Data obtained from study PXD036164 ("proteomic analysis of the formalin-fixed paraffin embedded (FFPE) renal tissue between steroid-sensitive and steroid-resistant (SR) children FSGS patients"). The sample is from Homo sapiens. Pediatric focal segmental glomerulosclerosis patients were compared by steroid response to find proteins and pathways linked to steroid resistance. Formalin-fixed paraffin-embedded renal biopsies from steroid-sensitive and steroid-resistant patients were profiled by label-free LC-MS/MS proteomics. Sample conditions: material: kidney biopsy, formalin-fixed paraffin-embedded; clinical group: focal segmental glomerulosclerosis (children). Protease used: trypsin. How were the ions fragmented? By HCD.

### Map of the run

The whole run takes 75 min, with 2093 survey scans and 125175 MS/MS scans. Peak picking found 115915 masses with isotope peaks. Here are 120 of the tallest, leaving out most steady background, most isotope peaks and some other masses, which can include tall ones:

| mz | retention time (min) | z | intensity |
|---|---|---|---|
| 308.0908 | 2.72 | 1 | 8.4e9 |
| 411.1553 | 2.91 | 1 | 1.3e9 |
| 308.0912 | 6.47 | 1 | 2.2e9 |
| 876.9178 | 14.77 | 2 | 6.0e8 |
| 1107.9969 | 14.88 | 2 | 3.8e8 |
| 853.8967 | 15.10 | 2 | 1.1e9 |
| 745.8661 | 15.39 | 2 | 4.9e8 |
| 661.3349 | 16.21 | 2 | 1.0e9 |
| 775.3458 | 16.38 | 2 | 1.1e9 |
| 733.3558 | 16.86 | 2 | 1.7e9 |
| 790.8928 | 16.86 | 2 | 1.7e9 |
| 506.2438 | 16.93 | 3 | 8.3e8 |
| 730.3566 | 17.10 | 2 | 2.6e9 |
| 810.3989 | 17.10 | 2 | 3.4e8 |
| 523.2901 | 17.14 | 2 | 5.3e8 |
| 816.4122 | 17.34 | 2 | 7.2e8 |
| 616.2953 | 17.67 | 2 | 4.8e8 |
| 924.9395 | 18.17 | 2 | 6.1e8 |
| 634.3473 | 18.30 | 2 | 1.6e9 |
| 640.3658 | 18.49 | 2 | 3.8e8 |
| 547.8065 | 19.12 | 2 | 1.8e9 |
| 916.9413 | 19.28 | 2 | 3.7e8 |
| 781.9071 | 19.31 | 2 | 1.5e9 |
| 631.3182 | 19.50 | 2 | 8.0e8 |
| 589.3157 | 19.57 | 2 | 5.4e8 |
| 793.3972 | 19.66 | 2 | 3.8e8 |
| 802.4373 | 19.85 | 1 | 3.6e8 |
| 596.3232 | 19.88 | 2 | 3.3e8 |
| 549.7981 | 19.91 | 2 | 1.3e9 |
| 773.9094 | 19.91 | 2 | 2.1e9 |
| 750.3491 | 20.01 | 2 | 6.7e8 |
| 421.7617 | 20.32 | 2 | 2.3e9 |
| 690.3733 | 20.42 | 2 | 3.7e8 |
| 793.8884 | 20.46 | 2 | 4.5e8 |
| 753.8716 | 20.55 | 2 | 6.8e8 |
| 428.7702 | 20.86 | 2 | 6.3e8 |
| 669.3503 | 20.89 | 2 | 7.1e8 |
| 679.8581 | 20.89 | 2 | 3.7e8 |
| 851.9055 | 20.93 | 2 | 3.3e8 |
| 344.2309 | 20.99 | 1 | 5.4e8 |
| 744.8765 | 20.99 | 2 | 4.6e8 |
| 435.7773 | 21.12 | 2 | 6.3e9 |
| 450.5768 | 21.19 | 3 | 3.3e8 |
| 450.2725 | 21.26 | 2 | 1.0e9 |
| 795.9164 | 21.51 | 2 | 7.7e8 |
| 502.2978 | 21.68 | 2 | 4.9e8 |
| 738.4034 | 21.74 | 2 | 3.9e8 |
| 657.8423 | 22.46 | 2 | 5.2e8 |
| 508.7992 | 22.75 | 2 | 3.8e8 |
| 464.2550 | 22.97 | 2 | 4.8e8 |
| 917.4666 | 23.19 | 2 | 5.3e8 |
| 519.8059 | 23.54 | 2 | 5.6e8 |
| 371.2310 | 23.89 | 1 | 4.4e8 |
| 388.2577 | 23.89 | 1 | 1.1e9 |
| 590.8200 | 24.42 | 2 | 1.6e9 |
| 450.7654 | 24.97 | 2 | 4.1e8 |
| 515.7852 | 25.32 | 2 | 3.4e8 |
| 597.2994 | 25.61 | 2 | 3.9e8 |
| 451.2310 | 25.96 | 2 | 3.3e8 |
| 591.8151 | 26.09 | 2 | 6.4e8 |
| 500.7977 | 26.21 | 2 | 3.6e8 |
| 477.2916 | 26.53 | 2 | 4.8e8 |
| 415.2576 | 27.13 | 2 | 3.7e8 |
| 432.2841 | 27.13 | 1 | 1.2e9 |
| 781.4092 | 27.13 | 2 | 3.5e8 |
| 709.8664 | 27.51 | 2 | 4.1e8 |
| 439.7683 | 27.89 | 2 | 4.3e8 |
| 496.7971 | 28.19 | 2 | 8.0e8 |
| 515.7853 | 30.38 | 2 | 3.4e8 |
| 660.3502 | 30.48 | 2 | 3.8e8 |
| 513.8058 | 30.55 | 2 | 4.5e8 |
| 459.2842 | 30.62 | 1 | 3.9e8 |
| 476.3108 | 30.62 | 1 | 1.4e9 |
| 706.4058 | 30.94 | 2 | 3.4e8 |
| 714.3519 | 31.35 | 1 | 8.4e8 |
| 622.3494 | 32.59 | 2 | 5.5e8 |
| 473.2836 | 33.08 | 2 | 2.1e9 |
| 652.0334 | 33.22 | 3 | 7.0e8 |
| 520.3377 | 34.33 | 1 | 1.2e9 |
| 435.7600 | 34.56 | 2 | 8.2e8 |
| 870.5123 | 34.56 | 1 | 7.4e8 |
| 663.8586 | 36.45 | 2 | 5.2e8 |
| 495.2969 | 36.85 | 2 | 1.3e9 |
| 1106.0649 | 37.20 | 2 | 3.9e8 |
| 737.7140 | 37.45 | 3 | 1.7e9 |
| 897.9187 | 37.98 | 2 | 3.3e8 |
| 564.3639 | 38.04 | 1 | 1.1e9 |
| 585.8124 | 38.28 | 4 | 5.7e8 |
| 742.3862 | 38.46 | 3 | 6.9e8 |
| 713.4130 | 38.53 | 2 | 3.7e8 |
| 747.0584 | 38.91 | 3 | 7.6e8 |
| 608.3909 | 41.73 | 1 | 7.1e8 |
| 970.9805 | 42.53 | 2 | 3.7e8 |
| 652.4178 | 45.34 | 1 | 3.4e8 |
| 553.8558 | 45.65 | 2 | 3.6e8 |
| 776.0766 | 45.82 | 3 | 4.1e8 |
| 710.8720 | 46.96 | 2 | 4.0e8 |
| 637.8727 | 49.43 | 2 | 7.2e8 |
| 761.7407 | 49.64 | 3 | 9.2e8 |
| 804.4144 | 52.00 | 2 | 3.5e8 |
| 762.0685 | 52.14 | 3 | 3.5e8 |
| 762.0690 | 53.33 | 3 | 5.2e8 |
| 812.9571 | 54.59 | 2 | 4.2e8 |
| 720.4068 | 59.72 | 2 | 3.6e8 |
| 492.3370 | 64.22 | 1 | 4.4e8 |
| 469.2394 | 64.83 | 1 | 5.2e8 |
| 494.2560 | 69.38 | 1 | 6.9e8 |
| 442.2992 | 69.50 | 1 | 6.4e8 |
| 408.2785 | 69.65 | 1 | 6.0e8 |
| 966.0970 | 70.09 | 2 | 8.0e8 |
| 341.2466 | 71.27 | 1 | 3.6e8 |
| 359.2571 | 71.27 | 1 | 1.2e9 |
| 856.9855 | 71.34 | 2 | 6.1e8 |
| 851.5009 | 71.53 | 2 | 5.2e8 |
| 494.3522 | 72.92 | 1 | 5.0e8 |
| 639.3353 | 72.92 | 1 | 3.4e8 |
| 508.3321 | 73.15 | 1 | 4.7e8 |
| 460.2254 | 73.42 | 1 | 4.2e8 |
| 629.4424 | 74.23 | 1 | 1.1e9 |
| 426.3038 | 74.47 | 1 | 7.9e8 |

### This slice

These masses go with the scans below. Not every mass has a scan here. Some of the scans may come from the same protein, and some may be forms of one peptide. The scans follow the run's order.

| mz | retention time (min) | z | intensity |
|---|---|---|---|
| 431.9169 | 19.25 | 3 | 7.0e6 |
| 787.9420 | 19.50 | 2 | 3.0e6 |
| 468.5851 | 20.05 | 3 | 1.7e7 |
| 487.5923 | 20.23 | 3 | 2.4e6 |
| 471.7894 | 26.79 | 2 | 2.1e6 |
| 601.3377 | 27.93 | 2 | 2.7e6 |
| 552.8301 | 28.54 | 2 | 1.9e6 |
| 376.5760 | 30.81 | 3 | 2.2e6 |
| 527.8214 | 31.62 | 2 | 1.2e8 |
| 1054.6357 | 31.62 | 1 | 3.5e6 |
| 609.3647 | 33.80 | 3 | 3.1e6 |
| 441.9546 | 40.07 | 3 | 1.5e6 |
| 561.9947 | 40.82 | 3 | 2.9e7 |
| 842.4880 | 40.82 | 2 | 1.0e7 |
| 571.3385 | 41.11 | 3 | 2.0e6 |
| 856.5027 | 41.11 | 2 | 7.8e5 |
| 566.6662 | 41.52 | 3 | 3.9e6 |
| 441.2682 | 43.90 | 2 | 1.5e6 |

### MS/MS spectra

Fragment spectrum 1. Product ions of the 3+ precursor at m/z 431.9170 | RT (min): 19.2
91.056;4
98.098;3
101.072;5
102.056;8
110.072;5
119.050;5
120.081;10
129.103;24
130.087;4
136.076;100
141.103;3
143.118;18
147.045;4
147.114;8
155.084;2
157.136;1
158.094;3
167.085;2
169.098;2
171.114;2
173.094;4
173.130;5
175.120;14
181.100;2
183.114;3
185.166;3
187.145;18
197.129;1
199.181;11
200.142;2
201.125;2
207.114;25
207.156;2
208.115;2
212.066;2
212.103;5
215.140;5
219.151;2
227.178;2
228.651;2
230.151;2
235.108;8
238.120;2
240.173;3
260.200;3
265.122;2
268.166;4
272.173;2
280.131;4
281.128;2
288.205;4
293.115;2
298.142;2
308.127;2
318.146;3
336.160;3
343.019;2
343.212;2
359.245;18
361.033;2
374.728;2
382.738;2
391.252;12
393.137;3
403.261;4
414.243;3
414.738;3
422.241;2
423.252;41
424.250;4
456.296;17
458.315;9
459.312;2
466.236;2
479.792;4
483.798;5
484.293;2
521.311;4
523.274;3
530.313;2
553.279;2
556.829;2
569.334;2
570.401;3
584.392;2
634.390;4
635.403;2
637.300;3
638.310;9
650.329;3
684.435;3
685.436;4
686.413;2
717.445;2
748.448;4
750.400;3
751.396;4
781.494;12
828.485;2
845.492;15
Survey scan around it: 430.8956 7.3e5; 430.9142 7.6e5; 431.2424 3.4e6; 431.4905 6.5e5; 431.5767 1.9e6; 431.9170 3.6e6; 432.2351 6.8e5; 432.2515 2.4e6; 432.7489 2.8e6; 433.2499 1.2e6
Peaks accounted for: y1 +K = 147.114 | y4 +M(ox)K(me2)A = 521.311 | y5 +I = 634.390 | y6 +N = 748.448 | y6++ = 374.728 | y7 +P = 845.492 | y7++ = 423.252 | y8++ +L = 479.792 | y9++ +T = 530.313 | b2 +YA = 235.108 | b3 +T = 336.160 | y1-H2O = 129.103 | y1-NH3 = 130.087 | y2-H2O = 200.142 | y2-NH3 = 201.125 | y5-CH4SO = 570.401 | y7-CH4SO = 781.494 | y7-CH4SO++ = 391.252 | y7-NH3++ = 414.738 | y10-H2O++ = 556.829 | b3-H2O = 318.146 | a2 = 207.114 | Imm-Y = 136.076
Candidate sequences:
1. YATLPNIM(ox)K(me2)AK - probable
Protein: Electron transfer flavoprotein subunit beta (ETFB, P38117)

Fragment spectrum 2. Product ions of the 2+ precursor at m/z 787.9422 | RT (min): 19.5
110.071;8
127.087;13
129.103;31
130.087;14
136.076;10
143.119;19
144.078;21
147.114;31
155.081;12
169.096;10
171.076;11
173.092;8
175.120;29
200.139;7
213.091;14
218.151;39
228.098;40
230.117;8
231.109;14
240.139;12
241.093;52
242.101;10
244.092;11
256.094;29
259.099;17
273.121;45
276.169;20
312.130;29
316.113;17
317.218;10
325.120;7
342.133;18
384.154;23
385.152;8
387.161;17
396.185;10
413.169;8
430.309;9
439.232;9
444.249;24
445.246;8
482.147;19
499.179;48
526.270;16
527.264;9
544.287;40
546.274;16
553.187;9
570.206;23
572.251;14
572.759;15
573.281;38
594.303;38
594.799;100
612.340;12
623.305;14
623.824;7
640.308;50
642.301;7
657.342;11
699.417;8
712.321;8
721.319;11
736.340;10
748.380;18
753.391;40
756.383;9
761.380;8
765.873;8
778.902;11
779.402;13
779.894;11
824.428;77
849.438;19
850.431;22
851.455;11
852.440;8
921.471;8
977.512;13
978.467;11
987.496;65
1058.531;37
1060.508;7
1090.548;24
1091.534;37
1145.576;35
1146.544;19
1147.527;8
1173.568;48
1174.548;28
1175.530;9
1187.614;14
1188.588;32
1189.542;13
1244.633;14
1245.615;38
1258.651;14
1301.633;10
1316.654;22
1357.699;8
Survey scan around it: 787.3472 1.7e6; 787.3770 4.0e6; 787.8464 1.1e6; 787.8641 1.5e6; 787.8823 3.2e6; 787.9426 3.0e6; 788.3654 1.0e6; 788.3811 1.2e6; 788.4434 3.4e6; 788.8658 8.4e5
Peaks accounted for: y1 +K = 147.114 | y2 +A = 218.151 | y3 +V = 317.218 | y4 +L = 430.309 | b2 +TA = 173.092 | b3 +G = 230.117 | b7 = 699.417 | b11 = 1145.576 | b11++ = 573.281 | b12 +L = 1258.651 | b13 +V = 1357.699 | y1-H2O = 129.103 | y1-NH3 = 130.087 | y2-H2O = 200.139 | y6-NH3 = 657.342 | y9-H2O = 987.496 | y10-NH3++ = 544.287 | b2-H2O = 155.081
Candidate sequences:
1. TAGVK(me)VETTEDLVAK - favoured
2. TAGVKVE(me)TTEDLVAK - outside chance
The fragments leave the site open.
Protein: Electron transfer flavoprotein subunit beta (ETFB, P38117), if the peptide is right

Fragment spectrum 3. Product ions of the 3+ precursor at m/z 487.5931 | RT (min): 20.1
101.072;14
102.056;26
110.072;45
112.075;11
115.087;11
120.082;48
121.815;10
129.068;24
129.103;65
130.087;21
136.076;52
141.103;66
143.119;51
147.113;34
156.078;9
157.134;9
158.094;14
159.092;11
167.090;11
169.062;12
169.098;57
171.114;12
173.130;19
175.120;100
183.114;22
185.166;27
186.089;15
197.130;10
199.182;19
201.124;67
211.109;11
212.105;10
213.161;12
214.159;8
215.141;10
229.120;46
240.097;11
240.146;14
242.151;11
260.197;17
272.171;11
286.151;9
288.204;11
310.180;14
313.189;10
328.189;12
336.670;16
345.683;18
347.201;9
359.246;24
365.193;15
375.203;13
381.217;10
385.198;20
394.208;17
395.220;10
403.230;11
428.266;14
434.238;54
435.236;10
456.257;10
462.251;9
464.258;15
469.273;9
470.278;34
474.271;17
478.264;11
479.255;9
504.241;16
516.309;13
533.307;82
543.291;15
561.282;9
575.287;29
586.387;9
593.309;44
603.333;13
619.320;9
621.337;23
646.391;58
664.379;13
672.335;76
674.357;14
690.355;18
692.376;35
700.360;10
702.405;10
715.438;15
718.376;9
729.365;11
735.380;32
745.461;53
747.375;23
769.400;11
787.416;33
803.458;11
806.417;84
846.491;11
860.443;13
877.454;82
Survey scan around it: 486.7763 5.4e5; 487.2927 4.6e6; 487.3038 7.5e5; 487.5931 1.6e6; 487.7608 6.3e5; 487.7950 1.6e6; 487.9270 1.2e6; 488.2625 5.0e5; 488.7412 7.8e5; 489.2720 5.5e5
Peaks accounted for: y1 +R = 175.120 | y3 +AE = 375.203 | y4 +E = 504.241 | y5 +A = 575.287 | y6 +P = 672.335 | y6++ = 336.670 | y7 +P = 769.400 | y7++ = 385.198 | b2 +GI = 171.114 | b3 +H(cam) = 365.193 | b4 +V = 464.258 | b5 +E = 593.309 | b6 +V = 692.376 | b7++ +P = 395.220 | b9++ +PA = 479.255 | y1-NH3 = 158.094 | y2-H2O = 286.151 | b6-H2O = 674.357 | a2 = 143.119 | a6 = 664.379 | internal VEV-H2O = 310.180 | internal VEV = 328.189 | Imm-E = 102.056 | Imm-H = 110.072
Candidate sequences:
1. GIH(cam)VEVPPAEAER - favoured
2. (cam)-GIHVEVPPAEAER - outside chance
The fragments leave the site open.
Protein: Electron transfer flavoprotein subunit beta (ETFB, P38117), if the peptide is right

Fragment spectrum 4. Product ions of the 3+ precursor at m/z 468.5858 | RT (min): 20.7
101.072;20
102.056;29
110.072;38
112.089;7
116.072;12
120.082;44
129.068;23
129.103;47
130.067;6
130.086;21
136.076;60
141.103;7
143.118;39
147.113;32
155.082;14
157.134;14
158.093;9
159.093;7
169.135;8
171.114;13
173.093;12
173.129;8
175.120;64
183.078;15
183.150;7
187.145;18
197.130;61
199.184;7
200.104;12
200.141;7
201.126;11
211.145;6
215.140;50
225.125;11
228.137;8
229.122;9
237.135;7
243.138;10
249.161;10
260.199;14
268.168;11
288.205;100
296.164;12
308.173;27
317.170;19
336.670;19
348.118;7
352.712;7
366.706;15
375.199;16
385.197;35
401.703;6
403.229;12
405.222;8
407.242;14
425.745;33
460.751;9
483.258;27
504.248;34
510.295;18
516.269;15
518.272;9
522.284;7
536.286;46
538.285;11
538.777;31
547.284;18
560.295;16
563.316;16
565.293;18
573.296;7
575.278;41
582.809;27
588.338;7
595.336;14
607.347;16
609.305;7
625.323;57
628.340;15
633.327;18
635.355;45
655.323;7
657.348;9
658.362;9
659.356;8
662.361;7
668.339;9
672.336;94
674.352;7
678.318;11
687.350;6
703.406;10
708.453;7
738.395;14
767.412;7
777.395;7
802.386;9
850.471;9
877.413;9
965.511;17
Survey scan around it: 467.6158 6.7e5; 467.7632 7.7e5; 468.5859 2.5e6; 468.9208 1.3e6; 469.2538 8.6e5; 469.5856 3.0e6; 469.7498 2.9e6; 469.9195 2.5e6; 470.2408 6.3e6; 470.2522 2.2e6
Peaks accounted for: y1 +R = 175.120 | y3 +AE = 375.199 | y4 +E = 504.248 | y5 +A = 575.278 | y6 +P = 672.336 | y6++ = 336.670 | y7++ +P = 385.197 | b2 +GI = 171.114 | b3 +H = 308.173 | b4 +V = 407.242 | b5 +E = 536.286 | b6 +V = 635.355 | b7++ +P = 366.706 | y1-NH3 = 158.093 | b5-H2O = 518.272 | a2 = 143.118 | Imm-E = 102.056 | Imm-H = 110.072 | Imm-R-NH3 = 112.089
Candidate sequences:
1. GIHVEVPPAEAER - secure
Protein: Electron transfer flavoprotein subunit beta (ETFB, P38117)

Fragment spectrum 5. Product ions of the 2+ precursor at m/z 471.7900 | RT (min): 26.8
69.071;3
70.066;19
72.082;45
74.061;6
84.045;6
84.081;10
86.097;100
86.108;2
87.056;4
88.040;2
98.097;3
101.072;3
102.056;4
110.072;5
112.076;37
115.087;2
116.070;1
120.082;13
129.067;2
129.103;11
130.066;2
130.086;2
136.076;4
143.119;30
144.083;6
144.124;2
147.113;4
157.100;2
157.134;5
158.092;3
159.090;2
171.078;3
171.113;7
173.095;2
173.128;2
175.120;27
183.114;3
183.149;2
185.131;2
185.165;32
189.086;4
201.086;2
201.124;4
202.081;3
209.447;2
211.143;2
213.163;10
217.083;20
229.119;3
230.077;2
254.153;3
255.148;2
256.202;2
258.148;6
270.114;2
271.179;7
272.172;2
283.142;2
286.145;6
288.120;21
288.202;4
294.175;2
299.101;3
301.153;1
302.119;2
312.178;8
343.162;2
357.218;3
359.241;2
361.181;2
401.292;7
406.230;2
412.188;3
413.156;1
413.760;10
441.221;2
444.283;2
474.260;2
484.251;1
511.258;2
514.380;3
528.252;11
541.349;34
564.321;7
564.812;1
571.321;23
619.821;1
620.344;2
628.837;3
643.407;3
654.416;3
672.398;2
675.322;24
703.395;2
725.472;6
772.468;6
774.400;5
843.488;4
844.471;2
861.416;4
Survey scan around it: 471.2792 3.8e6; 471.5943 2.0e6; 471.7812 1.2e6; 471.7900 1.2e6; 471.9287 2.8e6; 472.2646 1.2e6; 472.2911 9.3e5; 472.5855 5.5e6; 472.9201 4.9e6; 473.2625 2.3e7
Peaks accounted for: y1 +R = 175.120 | y2 +L = 288.202 | y3 +I = 401.292 | y4 +L = 514.380 | y5 +E = 643.407 | y6 +E = 772.468 | y7 +A = 843.488 | b2 +VA = 171.113 | y1-NH3 = 158.092 | y2-NH3 = 271.179 | a2 = 143.119 | Imm-V = 72.082 | Imm-E-H2O = 84.045 | Imm-L/I = 86.097 | Imm-E = 102.056 | a2 M+1 = 144.124
Candidate sequences:
1. VAEELILR - secure
Protein: Synaptopodin-2 (SYNPO2, Q9UMS6)

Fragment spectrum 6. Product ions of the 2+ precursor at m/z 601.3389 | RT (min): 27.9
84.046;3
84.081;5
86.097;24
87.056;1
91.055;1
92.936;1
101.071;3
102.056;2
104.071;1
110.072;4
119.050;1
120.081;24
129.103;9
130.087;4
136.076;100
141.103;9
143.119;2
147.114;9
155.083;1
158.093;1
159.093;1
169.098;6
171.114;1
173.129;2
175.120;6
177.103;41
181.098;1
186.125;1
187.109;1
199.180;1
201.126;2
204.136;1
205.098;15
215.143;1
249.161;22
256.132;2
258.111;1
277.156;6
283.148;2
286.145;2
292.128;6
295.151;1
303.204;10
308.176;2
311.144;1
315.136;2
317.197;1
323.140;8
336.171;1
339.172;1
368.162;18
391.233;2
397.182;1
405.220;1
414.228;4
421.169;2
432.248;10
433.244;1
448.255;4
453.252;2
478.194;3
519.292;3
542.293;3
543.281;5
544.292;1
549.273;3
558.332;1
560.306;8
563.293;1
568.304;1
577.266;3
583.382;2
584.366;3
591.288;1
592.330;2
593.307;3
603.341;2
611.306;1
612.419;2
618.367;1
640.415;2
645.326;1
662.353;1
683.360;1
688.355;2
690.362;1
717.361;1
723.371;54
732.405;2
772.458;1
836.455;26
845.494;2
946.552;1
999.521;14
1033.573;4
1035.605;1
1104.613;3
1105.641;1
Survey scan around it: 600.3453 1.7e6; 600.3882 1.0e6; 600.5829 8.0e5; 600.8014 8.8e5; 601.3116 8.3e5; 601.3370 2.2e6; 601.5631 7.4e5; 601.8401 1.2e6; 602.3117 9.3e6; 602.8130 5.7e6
Peaks accounted for: y1 +K = 147.114 | y3 +PF = 391.233 | y4 +G = 448.255 | y5 +A = 519.292 | y6 +V = 618.367 | y7 +N = 732.405 | y8 +L = 845.494 | y9 +T = 946.552 | y10 +S = 1033.573 | y11 +A = 1104.613 | b2 +PA = 169.098 | b3 +S = 256.132 | b7 = 683.360 | y1-H2O = 129.103 | y1-NH3 = 130.087 | y2-NH3 = 277.156 | y11-NH3++ = 544.292 | b4-H2O = 339.172 | a2 = 141.103 | parent-H2O++ = 592.330 | Imm-K-NH3 = 84.081 | Imm-L/I = 86.097 | Imm-N = 87.056 | Imm-F = 120.081
Candidate sequences:
1. PASTLNVAGPFK - secure
Protein: Synaptopodin-2 (SYNPO2, Q9UMS6)

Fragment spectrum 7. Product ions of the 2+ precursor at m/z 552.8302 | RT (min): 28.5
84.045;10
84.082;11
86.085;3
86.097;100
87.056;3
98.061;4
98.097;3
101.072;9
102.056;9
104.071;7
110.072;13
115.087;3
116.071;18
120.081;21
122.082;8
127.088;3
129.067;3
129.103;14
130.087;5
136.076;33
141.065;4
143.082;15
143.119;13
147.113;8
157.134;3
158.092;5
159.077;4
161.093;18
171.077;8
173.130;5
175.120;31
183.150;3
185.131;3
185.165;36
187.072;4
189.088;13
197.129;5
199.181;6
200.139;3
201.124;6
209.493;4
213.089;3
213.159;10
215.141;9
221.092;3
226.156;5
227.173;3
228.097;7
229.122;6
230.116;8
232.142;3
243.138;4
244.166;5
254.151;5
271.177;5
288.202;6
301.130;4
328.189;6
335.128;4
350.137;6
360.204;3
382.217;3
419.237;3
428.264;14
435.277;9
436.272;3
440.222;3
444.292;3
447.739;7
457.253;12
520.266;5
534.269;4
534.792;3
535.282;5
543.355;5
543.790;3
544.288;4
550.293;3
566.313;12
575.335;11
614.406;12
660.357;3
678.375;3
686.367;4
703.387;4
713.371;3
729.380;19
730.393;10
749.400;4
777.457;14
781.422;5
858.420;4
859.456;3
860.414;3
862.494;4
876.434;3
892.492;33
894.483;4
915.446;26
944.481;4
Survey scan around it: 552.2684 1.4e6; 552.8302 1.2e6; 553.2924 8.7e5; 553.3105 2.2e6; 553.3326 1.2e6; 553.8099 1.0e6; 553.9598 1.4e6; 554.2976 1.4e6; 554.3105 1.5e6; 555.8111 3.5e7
Peaks accounted for: y1 +R = 175.120 | y2 +I = 288.202 | y3 +K(fo) = 444.292 | y4 +V = 543.355 | y5 +A = 614.406 | y6 +Y = 777.457 | y7 +D = 892.492 | b2 +VI = 213.159 | b3 +D = 328.189 | y1-NH3 = 158.092 | y2-NH3 = 271.177 | b8-NH3++ = 457.253 | a2 = 185.165 | Imm-L/I = 86.097 | Imm-Y = 136.076
Candidate sequences:
1. VIDYAVK(fo)IR - probable
Protein: Electron transfer flavoprotein subunit beta (ETFB, P38117)

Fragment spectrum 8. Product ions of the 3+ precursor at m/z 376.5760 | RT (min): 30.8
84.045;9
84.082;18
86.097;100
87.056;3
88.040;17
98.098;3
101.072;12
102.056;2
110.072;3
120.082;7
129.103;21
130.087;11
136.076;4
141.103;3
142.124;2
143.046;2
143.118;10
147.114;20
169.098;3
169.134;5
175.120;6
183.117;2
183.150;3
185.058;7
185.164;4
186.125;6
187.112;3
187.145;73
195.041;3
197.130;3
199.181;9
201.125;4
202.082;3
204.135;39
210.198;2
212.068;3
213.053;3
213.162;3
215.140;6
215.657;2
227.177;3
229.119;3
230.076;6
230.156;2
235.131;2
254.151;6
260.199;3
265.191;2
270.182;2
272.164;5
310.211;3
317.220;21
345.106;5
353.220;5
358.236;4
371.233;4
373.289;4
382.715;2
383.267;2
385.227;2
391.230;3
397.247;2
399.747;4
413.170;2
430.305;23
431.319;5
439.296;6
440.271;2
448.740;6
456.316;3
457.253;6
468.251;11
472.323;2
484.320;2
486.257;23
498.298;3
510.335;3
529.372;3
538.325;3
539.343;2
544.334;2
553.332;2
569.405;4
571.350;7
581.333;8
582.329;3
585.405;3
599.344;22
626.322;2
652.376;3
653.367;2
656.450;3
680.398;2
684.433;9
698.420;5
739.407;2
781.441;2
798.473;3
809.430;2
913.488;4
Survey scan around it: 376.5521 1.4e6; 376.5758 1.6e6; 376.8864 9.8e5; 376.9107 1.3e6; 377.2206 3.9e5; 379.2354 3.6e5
Peaks accounted for: y1 +K = 147.114 | y2 +G = 204.135 | y3 +L = 317.220 | y4 +L = 430.305 | y4++ = 215.657 | y5 +V = 529.372 | y5++ = 265.191 | b2 +EK(me) = 272.164 | b3 +V = 371.233 | b4 +D = 486.257 | b5 +L = 599.344 | b6 +V = 698.420 | y1-H2O = 129.103 | y1-NH3 = 130.087 | y2-H2O = 186.125 | y2-NH3 = 187.112 | b2-H2O = 254.151 | b3-H2O = 353.220 | b4-H2O = 468.251 | b5-H2O = 581.333 | b6-H2O = 680.398 | b7-H2O++ = 397.247 | a1 = 102.056 | a5 = 571.350 | internal LL-CO = 199.181 | internal DL-CO = 201.125 | internal LV = 213.162 | internal LL = 227.177 | internal DL = 229.119 | internal VLLG = 383.267 | Imm-E-H2O = 84.045 | Imm-K-NH3 = 84.082 | Imm-L/I = 86.097 | Imm-D = 88.040
Candidate sequences:
1. EK(me)VDLVLLGK - favoured
2. E(me)KVDLVLLGK - outside chance
The fragments leave the site open.
Protein: Electron transfer flavoprotein subunit beta (ETFB, P38117)

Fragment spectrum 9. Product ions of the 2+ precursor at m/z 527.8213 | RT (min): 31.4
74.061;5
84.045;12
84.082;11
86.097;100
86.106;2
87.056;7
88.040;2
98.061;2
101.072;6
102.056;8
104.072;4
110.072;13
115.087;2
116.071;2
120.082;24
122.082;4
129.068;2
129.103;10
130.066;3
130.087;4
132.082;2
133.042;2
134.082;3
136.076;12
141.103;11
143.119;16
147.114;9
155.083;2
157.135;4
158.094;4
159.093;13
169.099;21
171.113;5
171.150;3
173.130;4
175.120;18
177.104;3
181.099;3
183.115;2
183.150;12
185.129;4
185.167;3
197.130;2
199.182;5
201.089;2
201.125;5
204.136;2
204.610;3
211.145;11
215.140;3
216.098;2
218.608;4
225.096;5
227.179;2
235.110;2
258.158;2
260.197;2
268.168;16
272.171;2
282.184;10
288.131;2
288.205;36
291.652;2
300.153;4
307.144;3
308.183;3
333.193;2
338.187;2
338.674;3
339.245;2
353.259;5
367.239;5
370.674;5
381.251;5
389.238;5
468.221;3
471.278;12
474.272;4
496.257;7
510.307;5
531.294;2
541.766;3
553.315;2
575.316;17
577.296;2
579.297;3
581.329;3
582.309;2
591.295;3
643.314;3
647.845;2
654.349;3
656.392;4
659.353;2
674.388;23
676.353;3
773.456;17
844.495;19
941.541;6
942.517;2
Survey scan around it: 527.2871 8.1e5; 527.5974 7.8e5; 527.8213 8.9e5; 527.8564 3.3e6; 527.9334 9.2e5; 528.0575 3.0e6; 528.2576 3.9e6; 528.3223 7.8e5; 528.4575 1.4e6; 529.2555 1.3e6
Peaks accounted for: y1 +R = 175.120 | y2 +L = 288.205 | y4 +AD = 474.272 | y5 +T = 575.316 | y6 +V = 674.388 | y7 +V = 773.456 | y8 +A = 844.495 | y9 +P = 941.541 | y9++ = 471.278 | b2 +LP = 211.145 | b3 +A = 282.184 | b4 +V = 381.251 | y1-NH3 = 158.094 | a2 = 183.150 | a4 = 353.259 | internal PA-CO = 141.103 | internal AV-CO = 143.119 | internal PA = 169.099 | internal AV = 171.113 | internal VT-CO = 173.130 | internal VT-H2O = 183.115 | internal VT = 201.125 | internal PAV = 268.168 | internal PAVV = 367.239 | Imm-T = 74.061 | Imm-L/I = 86.097 | Imm-D = 88.040
Candidate sequences:
1. LPAVVTADLR - secure
Protein: Electron transfer flavoprotein subunit beta (ETFB, P38117)

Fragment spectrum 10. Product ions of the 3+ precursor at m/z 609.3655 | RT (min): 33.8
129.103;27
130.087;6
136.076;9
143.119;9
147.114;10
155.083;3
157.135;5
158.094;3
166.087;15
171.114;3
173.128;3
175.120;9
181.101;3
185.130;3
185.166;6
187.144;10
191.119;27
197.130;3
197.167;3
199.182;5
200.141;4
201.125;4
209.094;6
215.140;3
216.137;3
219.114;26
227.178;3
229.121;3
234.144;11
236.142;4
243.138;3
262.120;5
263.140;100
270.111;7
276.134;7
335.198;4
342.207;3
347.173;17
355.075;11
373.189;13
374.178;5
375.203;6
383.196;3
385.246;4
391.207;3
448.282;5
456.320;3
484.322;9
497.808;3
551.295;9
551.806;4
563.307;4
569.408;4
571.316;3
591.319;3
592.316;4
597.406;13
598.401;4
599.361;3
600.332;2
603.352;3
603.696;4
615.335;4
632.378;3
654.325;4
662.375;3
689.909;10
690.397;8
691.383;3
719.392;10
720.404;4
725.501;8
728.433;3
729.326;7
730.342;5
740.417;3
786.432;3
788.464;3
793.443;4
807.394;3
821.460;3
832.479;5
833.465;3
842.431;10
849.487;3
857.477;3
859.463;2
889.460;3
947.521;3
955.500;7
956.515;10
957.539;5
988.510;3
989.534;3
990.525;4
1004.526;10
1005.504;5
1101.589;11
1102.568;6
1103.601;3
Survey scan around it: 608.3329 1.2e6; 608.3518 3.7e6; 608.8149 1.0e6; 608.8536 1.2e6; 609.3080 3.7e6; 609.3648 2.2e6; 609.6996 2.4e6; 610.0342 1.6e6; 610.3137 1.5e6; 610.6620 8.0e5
Peaks accounted for: y1 +K = 147.114 | y2 +S = 234.144 | y3 +T = 335.198 | y4 +L = 448.282 | y5 +D = 563.307 | y6 +V = 662.375 | y7 +G = 719.392 | y8 +L = 832.479 | y9 +D = 947.521 | y10 +G = 1004.526 | y11 +P = 1101.589 | y11++ = 551.295 | y12++ +K = 615.335 | b3 +K(me)IE = 385.246 | b4 +V = 484.322 | b5 +I = 597.406 | b6 +K = 725.501 | b9++ +PGD = 497.808 | b12++ +LGV = 632.378 | b13++ +D = 689.909 | y1-H2O = 129.103 | y1-NH3 = 130.087 | y2-H2O = 216.137 | y16-H2O++ = 833.465 | b15-NH3++ = 788.464 | a4 = 456.320 | a5 = 569.408 | parent-H2O+++ = 603.352 | parent-NH3+++ = 603.696 | internal PGD = 270.111 | internal IEV = 342.207 | internal PGDL = 383.196
Candidate sequences:
1. K(me)IEVIKPGDLGVDLTSK - uncertain
2. KIE(me)VIKPGDLGVDLTSK - uncertain
The fragments leave the site open.
Protein: Electron transfer flavoprotein subunit beta (ETFB, P38117)

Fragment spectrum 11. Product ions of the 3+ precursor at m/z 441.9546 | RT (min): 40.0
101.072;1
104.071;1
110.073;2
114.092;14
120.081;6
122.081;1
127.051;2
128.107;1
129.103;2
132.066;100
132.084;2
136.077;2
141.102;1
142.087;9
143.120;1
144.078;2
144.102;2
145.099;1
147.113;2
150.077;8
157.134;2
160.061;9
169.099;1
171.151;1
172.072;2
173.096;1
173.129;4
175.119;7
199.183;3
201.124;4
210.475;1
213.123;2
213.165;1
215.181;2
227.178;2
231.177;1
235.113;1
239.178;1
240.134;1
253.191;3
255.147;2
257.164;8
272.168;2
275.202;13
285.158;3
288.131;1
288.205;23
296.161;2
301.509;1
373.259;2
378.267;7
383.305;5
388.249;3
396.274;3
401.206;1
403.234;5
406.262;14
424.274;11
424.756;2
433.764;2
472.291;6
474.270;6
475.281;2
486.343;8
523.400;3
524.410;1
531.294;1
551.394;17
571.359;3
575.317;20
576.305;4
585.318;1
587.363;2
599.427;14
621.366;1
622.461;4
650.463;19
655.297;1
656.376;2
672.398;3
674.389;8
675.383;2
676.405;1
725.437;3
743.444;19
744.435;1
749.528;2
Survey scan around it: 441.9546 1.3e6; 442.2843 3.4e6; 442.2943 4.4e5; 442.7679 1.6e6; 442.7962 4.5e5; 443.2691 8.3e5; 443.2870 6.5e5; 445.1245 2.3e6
Relative to scan 9, this peptide measures about 269.21 Da heavier. The peaks in common include that scan's y1, y2, y4, y5 and y6. Shifted by that mass: scan 9's b3 to 551.394 (b5 here), b4 to 650.463 (b6 here).
Peaks accounted for: y1 +R = 175.119 | y2 +L = 288.205 | y3 +D = 403.234 | y4 +A = 474.270 | y5 +T = 575.317 | y6 +V = 674.389 | b3 +LK(me2)L = 383.305 | b5 +PA = 551.394 | b6 +V = 650.463 | b7 +V = 749.528 | y6-H2O = 656.376 | b2-NH3 = 253.191 | a5 = 523.400 | internal TADL = 401.206
Candidate sequences:
1. LK(me2)LPAVVTADLR - probable
Protein: Electron transfer flavoprotein subunit beta (ETFB, P38117)

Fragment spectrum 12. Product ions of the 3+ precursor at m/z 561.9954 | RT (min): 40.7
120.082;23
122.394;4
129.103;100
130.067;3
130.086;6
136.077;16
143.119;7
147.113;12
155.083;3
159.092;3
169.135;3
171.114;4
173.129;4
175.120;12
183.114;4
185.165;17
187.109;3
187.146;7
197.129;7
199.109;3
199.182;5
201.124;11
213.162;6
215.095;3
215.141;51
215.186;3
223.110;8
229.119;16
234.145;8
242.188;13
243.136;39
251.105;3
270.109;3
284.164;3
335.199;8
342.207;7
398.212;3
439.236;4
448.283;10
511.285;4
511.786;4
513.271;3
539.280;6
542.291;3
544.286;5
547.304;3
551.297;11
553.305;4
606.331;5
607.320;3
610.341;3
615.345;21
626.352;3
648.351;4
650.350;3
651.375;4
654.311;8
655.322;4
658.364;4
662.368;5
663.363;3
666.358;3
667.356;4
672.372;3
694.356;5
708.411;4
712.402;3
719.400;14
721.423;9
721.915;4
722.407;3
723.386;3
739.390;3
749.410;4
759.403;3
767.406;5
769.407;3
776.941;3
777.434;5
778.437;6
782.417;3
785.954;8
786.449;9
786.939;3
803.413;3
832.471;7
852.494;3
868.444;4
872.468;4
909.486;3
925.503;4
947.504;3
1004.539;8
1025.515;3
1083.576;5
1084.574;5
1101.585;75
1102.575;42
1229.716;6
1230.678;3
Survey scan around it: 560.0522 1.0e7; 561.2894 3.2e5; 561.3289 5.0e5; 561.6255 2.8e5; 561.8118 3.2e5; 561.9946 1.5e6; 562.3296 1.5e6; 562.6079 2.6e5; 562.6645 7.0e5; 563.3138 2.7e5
Peaks accounted for: y1 +K = 147.113 | y2 +S = 234.145 | y3 +T = 335.199 | y4 +L = 448.283 | y6 +VD = 662.368 | y7 +G = 719.400 | y8 +L = 832.471 | y9 +D = 947.504 | y10 +G = 1004.539 | y11 +P = 1101.585 | y11++ = 551.297 | y12++ +K = 615.345 | y14++ +VI = 721.423 | y15++ +E = 785.954 | b2 +IE = 243.136 | b3 +V = 342.207 | b8 = 852.494 | y1-H2O = 129.103 | y1-NH3 = 130.086 | y3-H2O++ = 159.092 | y11-H2O = 1083.576 | y11-NH3 = 1084.574 | y11-H2O++ = 542.291 | y12-H2O++ = 606.331 | y13-NH3++ = 663.363 | y14-H2O++ = 712.402 | y15-H2O++ = 776.941 | y15-NH3++ = 777.434 | b12-NH3++ = 610.341 | a2 = 215.141 | internal PGD = 270.109 | y15++ M+1 = 786.449
Candidate sequences:
1. IEVIKPGDLGVDLTSK - secure
Protein: Electron transfer flavoprotein subunit beta (ETFB, P38117)

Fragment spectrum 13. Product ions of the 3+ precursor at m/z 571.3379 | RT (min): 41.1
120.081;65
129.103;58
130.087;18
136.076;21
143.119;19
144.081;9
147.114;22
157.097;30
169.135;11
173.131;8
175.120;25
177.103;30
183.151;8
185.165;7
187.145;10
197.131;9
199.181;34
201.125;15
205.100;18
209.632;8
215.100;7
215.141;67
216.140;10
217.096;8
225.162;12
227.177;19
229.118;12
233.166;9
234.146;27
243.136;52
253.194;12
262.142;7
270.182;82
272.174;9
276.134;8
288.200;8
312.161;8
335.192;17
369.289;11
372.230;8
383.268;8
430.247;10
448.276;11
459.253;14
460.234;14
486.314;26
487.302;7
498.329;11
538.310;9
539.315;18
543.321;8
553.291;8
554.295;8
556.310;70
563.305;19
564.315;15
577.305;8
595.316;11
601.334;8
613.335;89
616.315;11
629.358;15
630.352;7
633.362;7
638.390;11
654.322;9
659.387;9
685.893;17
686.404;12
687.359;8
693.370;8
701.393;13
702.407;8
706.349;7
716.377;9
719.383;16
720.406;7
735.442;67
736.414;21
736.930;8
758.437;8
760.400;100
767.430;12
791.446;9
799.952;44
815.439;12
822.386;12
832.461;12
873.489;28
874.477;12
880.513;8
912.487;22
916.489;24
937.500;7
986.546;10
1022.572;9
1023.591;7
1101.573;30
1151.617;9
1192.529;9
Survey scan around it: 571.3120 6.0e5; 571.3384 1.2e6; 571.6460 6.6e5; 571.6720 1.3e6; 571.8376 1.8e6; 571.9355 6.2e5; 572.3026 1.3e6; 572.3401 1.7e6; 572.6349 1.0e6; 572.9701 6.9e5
Against scan 12, this peptide measures about 28.03 Da heavier. Recurring here: that scan's b2, y1, y2, y3, y4, y7 and y11. Shifted by that mass, divided by the ion's charge: that scan's b8 to 880.513, y12++ to 629.358, y14++ to 735.442, y15++ to 799.952.
Peaks accounted for: y1 +K = 147.114 | y2 +S = 234.146 | y3 +T = 335.192 | y4 +L = 448.276 | y5 +D = 563.305 | y7 +GV = 719.383 | y11 = 1101.573 | y12++ +K(me2) = 629.358 | y13++ +I = 685.893 | y14++ +V = 735.442 | y15++ +E = 799.952 | b2 +IE = 243.136 | b8 = 880.513 | y1-H2O = 129.103 | y1-NH3 = 130.087 | y7-H2O = 701.393 | y8-NH3 = 815.439 | y15-NH3++ = 791.446 | a2 = 215.141 | internal LGV = 270.182 | internal EVIK(me2) = 498.329
Candidate sequences:
1. IEVIK(me2)PGDLGVDLTSK - probable
Protein: Electron transfer flavoprotein subunit beta (ETFB, P38117)

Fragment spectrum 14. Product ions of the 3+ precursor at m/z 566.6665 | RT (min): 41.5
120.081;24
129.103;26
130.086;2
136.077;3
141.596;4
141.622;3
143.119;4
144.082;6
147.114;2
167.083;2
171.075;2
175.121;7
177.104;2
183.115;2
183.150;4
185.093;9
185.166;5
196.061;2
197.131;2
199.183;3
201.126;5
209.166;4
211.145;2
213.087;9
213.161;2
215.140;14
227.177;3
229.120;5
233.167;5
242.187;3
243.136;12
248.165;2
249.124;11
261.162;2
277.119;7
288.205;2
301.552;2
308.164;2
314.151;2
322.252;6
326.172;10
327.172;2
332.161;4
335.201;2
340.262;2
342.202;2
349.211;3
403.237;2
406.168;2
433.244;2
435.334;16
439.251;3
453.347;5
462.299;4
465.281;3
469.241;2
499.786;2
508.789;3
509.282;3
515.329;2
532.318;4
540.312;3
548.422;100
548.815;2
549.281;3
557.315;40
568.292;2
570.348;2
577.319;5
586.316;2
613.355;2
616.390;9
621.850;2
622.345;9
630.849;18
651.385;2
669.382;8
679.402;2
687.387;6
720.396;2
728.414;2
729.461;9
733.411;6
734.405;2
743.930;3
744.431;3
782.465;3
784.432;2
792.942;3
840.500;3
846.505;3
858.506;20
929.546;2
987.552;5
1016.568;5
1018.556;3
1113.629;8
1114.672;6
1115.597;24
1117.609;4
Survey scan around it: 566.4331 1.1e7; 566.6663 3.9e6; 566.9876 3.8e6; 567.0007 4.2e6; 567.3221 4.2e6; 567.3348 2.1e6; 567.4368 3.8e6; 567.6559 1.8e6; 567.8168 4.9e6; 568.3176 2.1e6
Peaks accounted for: no ion series assigned
Candidate sequences: no peptide assigned

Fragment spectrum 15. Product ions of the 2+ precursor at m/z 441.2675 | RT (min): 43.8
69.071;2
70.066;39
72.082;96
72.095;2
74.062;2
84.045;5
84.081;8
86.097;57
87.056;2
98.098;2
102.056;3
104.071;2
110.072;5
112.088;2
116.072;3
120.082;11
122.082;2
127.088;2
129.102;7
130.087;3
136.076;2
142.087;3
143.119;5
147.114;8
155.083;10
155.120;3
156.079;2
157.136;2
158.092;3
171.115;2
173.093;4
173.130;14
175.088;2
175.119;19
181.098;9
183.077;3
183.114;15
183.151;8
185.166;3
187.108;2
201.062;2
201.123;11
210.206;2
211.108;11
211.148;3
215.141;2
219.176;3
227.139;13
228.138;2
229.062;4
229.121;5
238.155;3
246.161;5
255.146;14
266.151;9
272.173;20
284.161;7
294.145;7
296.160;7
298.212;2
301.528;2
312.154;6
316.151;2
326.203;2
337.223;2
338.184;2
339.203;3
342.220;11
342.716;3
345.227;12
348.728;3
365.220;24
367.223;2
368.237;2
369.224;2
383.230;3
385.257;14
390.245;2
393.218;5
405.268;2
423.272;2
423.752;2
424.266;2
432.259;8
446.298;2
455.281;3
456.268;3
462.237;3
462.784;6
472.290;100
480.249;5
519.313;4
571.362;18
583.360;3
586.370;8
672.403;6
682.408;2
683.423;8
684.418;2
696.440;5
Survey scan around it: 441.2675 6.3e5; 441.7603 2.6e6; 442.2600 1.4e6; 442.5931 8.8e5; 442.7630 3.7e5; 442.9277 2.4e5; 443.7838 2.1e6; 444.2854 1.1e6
Peaks accounted for: y1 +R = 175.119 | y2 +A = 246.161 | y3 +V = 345.227 | y5 +LQ = 586.370 | y6 +P = 683.423 | y6++ = 342.220 | b1 +(fo)-L = 142.087 | b3 +GP = 296.160 | y1-NH3 = 158.092 | b2-H2O = 181.098 | a2 = 171.115 | parent-H2O++ = 432.259 | internal PLQ = 339.203 | Imm-P = 70.066 | Imm-V = 72.082 | Imm-Q-NH3 = 84.045 | Imm-L/I = 86.097 | Imm-R-NH3 = 112.088
Candidate sequences:
1. (fo)-LGPLQVAR - uncertain
Protein: Electron transfer flavoprotein subunit beta (ETFB, P38117), if the peptide is right

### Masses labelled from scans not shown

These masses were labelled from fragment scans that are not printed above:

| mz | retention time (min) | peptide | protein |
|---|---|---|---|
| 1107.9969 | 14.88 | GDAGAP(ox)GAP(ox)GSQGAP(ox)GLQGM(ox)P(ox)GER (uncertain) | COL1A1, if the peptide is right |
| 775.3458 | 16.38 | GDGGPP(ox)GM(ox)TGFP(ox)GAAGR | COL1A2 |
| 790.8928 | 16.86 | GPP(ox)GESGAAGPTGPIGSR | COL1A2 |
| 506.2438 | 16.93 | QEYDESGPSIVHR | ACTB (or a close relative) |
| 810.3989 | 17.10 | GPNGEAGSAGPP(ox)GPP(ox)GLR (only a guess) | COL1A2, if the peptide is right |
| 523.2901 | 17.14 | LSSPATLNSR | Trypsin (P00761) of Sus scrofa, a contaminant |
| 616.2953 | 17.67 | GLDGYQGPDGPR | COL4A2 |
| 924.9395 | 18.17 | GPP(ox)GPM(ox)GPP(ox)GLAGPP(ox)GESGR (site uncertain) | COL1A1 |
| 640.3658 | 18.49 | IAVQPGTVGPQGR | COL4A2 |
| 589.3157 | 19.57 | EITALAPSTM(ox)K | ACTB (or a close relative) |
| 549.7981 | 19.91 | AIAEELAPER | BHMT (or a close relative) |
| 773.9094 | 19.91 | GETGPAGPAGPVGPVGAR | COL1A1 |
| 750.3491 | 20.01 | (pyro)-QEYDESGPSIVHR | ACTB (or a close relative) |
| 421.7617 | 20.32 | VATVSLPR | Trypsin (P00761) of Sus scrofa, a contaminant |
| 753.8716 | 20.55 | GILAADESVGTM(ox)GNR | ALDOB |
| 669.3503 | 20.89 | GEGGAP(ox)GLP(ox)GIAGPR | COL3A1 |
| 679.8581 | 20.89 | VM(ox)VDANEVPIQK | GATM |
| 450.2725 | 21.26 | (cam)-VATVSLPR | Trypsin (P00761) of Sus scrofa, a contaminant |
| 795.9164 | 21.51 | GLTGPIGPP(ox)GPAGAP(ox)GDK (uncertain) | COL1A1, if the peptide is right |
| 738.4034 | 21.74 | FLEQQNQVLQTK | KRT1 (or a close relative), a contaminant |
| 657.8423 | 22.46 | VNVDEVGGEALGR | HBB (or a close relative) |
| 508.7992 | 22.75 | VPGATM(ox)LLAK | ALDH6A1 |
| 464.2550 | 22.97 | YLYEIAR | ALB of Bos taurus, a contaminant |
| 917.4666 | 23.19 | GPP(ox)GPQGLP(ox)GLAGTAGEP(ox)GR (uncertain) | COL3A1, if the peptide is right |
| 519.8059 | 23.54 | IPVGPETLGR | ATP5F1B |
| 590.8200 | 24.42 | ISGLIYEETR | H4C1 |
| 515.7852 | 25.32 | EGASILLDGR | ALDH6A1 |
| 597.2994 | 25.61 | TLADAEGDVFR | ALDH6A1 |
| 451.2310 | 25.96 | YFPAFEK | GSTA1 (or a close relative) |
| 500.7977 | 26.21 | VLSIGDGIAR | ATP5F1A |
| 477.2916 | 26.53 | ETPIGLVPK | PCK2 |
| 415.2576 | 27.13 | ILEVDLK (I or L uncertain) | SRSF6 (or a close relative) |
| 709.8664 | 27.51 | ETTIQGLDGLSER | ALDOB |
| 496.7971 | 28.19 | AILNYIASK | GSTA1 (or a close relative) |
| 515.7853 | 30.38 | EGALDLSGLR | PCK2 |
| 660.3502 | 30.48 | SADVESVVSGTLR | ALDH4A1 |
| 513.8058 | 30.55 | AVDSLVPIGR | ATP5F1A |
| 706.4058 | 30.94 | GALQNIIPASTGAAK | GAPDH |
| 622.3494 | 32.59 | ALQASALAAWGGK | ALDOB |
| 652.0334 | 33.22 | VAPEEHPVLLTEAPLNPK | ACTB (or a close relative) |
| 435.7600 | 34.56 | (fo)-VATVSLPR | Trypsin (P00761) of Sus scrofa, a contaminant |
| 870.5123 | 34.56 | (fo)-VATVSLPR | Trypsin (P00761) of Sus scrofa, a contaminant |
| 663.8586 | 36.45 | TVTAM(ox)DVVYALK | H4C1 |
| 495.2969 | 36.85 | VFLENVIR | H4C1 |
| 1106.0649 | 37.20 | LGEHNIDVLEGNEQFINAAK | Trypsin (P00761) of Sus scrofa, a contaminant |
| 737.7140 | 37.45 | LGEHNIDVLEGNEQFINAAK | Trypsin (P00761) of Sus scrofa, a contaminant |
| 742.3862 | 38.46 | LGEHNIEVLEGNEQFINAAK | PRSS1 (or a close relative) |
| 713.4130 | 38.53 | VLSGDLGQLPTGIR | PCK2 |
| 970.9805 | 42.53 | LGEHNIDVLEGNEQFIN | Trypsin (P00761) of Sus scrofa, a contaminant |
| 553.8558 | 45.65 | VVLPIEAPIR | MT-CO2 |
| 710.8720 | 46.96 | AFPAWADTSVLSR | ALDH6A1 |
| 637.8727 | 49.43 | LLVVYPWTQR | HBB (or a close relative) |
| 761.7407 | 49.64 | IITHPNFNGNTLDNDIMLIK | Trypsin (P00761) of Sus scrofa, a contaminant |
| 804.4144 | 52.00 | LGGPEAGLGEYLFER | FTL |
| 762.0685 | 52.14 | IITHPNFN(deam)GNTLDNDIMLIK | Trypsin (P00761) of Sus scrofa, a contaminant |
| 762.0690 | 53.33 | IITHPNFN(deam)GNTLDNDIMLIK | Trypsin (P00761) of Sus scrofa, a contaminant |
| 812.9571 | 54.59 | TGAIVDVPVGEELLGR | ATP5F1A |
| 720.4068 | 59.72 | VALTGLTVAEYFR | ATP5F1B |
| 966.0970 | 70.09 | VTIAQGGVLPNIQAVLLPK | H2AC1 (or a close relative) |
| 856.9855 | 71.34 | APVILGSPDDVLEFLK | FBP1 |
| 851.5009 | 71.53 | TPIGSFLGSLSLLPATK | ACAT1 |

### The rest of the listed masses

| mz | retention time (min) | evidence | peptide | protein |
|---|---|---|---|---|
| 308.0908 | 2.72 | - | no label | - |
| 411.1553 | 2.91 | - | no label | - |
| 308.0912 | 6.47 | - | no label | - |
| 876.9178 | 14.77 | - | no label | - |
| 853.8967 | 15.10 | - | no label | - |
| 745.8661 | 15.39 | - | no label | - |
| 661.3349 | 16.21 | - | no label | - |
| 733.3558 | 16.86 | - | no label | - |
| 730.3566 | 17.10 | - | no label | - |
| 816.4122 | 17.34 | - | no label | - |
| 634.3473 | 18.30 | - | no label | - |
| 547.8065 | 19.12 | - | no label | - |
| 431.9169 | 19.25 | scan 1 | YATLPNIM(ox)K(me2)AK | ETFB |
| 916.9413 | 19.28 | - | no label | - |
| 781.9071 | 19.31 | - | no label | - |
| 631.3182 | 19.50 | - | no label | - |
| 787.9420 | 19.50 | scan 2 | TAGVK(me)VETTEDLVAK (uncertain) | ETFB, if the peptide is right |
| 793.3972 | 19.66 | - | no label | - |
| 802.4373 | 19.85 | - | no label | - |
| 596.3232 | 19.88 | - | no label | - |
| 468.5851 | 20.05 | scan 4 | GIHVEVPPAEAER | ETFB |
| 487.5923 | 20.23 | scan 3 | GIH(cam)VEVPPAEAER (uncertain) | ETFB, if the peptide is right |
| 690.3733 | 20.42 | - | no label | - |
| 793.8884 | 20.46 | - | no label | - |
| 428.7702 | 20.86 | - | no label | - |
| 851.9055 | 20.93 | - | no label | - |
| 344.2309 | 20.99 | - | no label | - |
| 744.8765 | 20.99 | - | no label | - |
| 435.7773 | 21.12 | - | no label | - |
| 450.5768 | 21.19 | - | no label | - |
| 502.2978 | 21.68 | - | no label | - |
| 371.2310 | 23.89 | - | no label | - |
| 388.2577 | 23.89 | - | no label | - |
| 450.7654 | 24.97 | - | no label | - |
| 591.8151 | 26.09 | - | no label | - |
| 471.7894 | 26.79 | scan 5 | VAEELILR | SYNPO2 |
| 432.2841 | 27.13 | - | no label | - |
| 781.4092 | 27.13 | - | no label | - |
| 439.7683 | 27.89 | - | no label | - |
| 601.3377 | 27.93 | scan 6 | PASTLNVAGPFK | SYNPO2 |
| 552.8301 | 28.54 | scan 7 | VIDYAVK(fo)IR | ETFB |
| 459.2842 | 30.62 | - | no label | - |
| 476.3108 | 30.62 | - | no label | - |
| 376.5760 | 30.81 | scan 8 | EK(me)VDLVLLGK (site uncertain) | ETFB |
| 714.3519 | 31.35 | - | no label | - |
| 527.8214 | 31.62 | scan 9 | LPAVVTADLR | ETFB |
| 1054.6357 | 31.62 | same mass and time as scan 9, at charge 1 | LPAVVTADLR | ETFB |
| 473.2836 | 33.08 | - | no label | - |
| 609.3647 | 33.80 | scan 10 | K(me)IEVIKPGDLGVDLTSK (site uncertain) | ETFB |
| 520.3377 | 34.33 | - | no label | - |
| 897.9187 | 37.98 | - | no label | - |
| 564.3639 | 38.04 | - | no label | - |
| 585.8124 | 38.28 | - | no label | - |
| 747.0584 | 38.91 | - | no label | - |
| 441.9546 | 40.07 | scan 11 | LK(me2)LPAVVTADLR | ETFB |
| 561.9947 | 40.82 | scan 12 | IEVIKPGDLGVDLTSK | ETFB |
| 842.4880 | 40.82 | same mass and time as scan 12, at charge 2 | IEVIKPGDLGVDLTSK | ETFB |
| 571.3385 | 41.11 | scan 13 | IEVIK(me2)PGDLGVDLTSK | ETFB |
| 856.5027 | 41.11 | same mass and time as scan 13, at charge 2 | IEVIK(me2)PGDLGVDLTSK | ETFB |
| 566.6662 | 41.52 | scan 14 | no label | - |
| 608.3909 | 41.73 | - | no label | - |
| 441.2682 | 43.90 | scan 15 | (fo)-LGPLQVAR (uncertain) | ETFB, if the peptide is right |
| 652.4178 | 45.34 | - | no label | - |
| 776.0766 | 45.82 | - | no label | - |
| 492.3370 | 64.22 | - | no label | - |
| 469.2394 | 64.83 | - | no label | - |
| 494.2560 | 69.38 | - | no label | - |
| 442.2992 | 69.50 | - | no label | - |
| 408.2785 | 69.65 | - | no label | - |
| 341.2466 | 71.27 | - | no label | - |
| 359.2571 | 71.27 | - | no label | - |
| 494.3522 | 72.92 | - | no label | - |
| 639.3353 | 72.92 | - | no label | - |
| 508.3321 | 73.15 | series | probably a PEG-type polymer or detergent, one of a series 44.026 Da apart in neutral mass | - |
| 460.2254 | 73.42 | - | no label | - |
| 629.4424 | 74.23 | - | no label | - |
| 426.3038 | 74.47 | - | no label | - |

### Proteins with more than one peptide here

- Scans 1, 4, 7, 8, 9, 10, 11, 12 and 13: 8 peptides of Electron transfer flavoprotein subunit beta (ETFB, P38117). These scans cover residues 13-21, 86-98, 115-124, 175-186, 192-202 and 205-221 of its 255 residues. Scans 2, 3 and 15 may belong here too.
- Scans 5 and 6: 2 peptides of Synaptopodin-2 (SYNPO2, Q9UMS6). These scans cover residues 178-185 and 818-829 of its 1093 residues.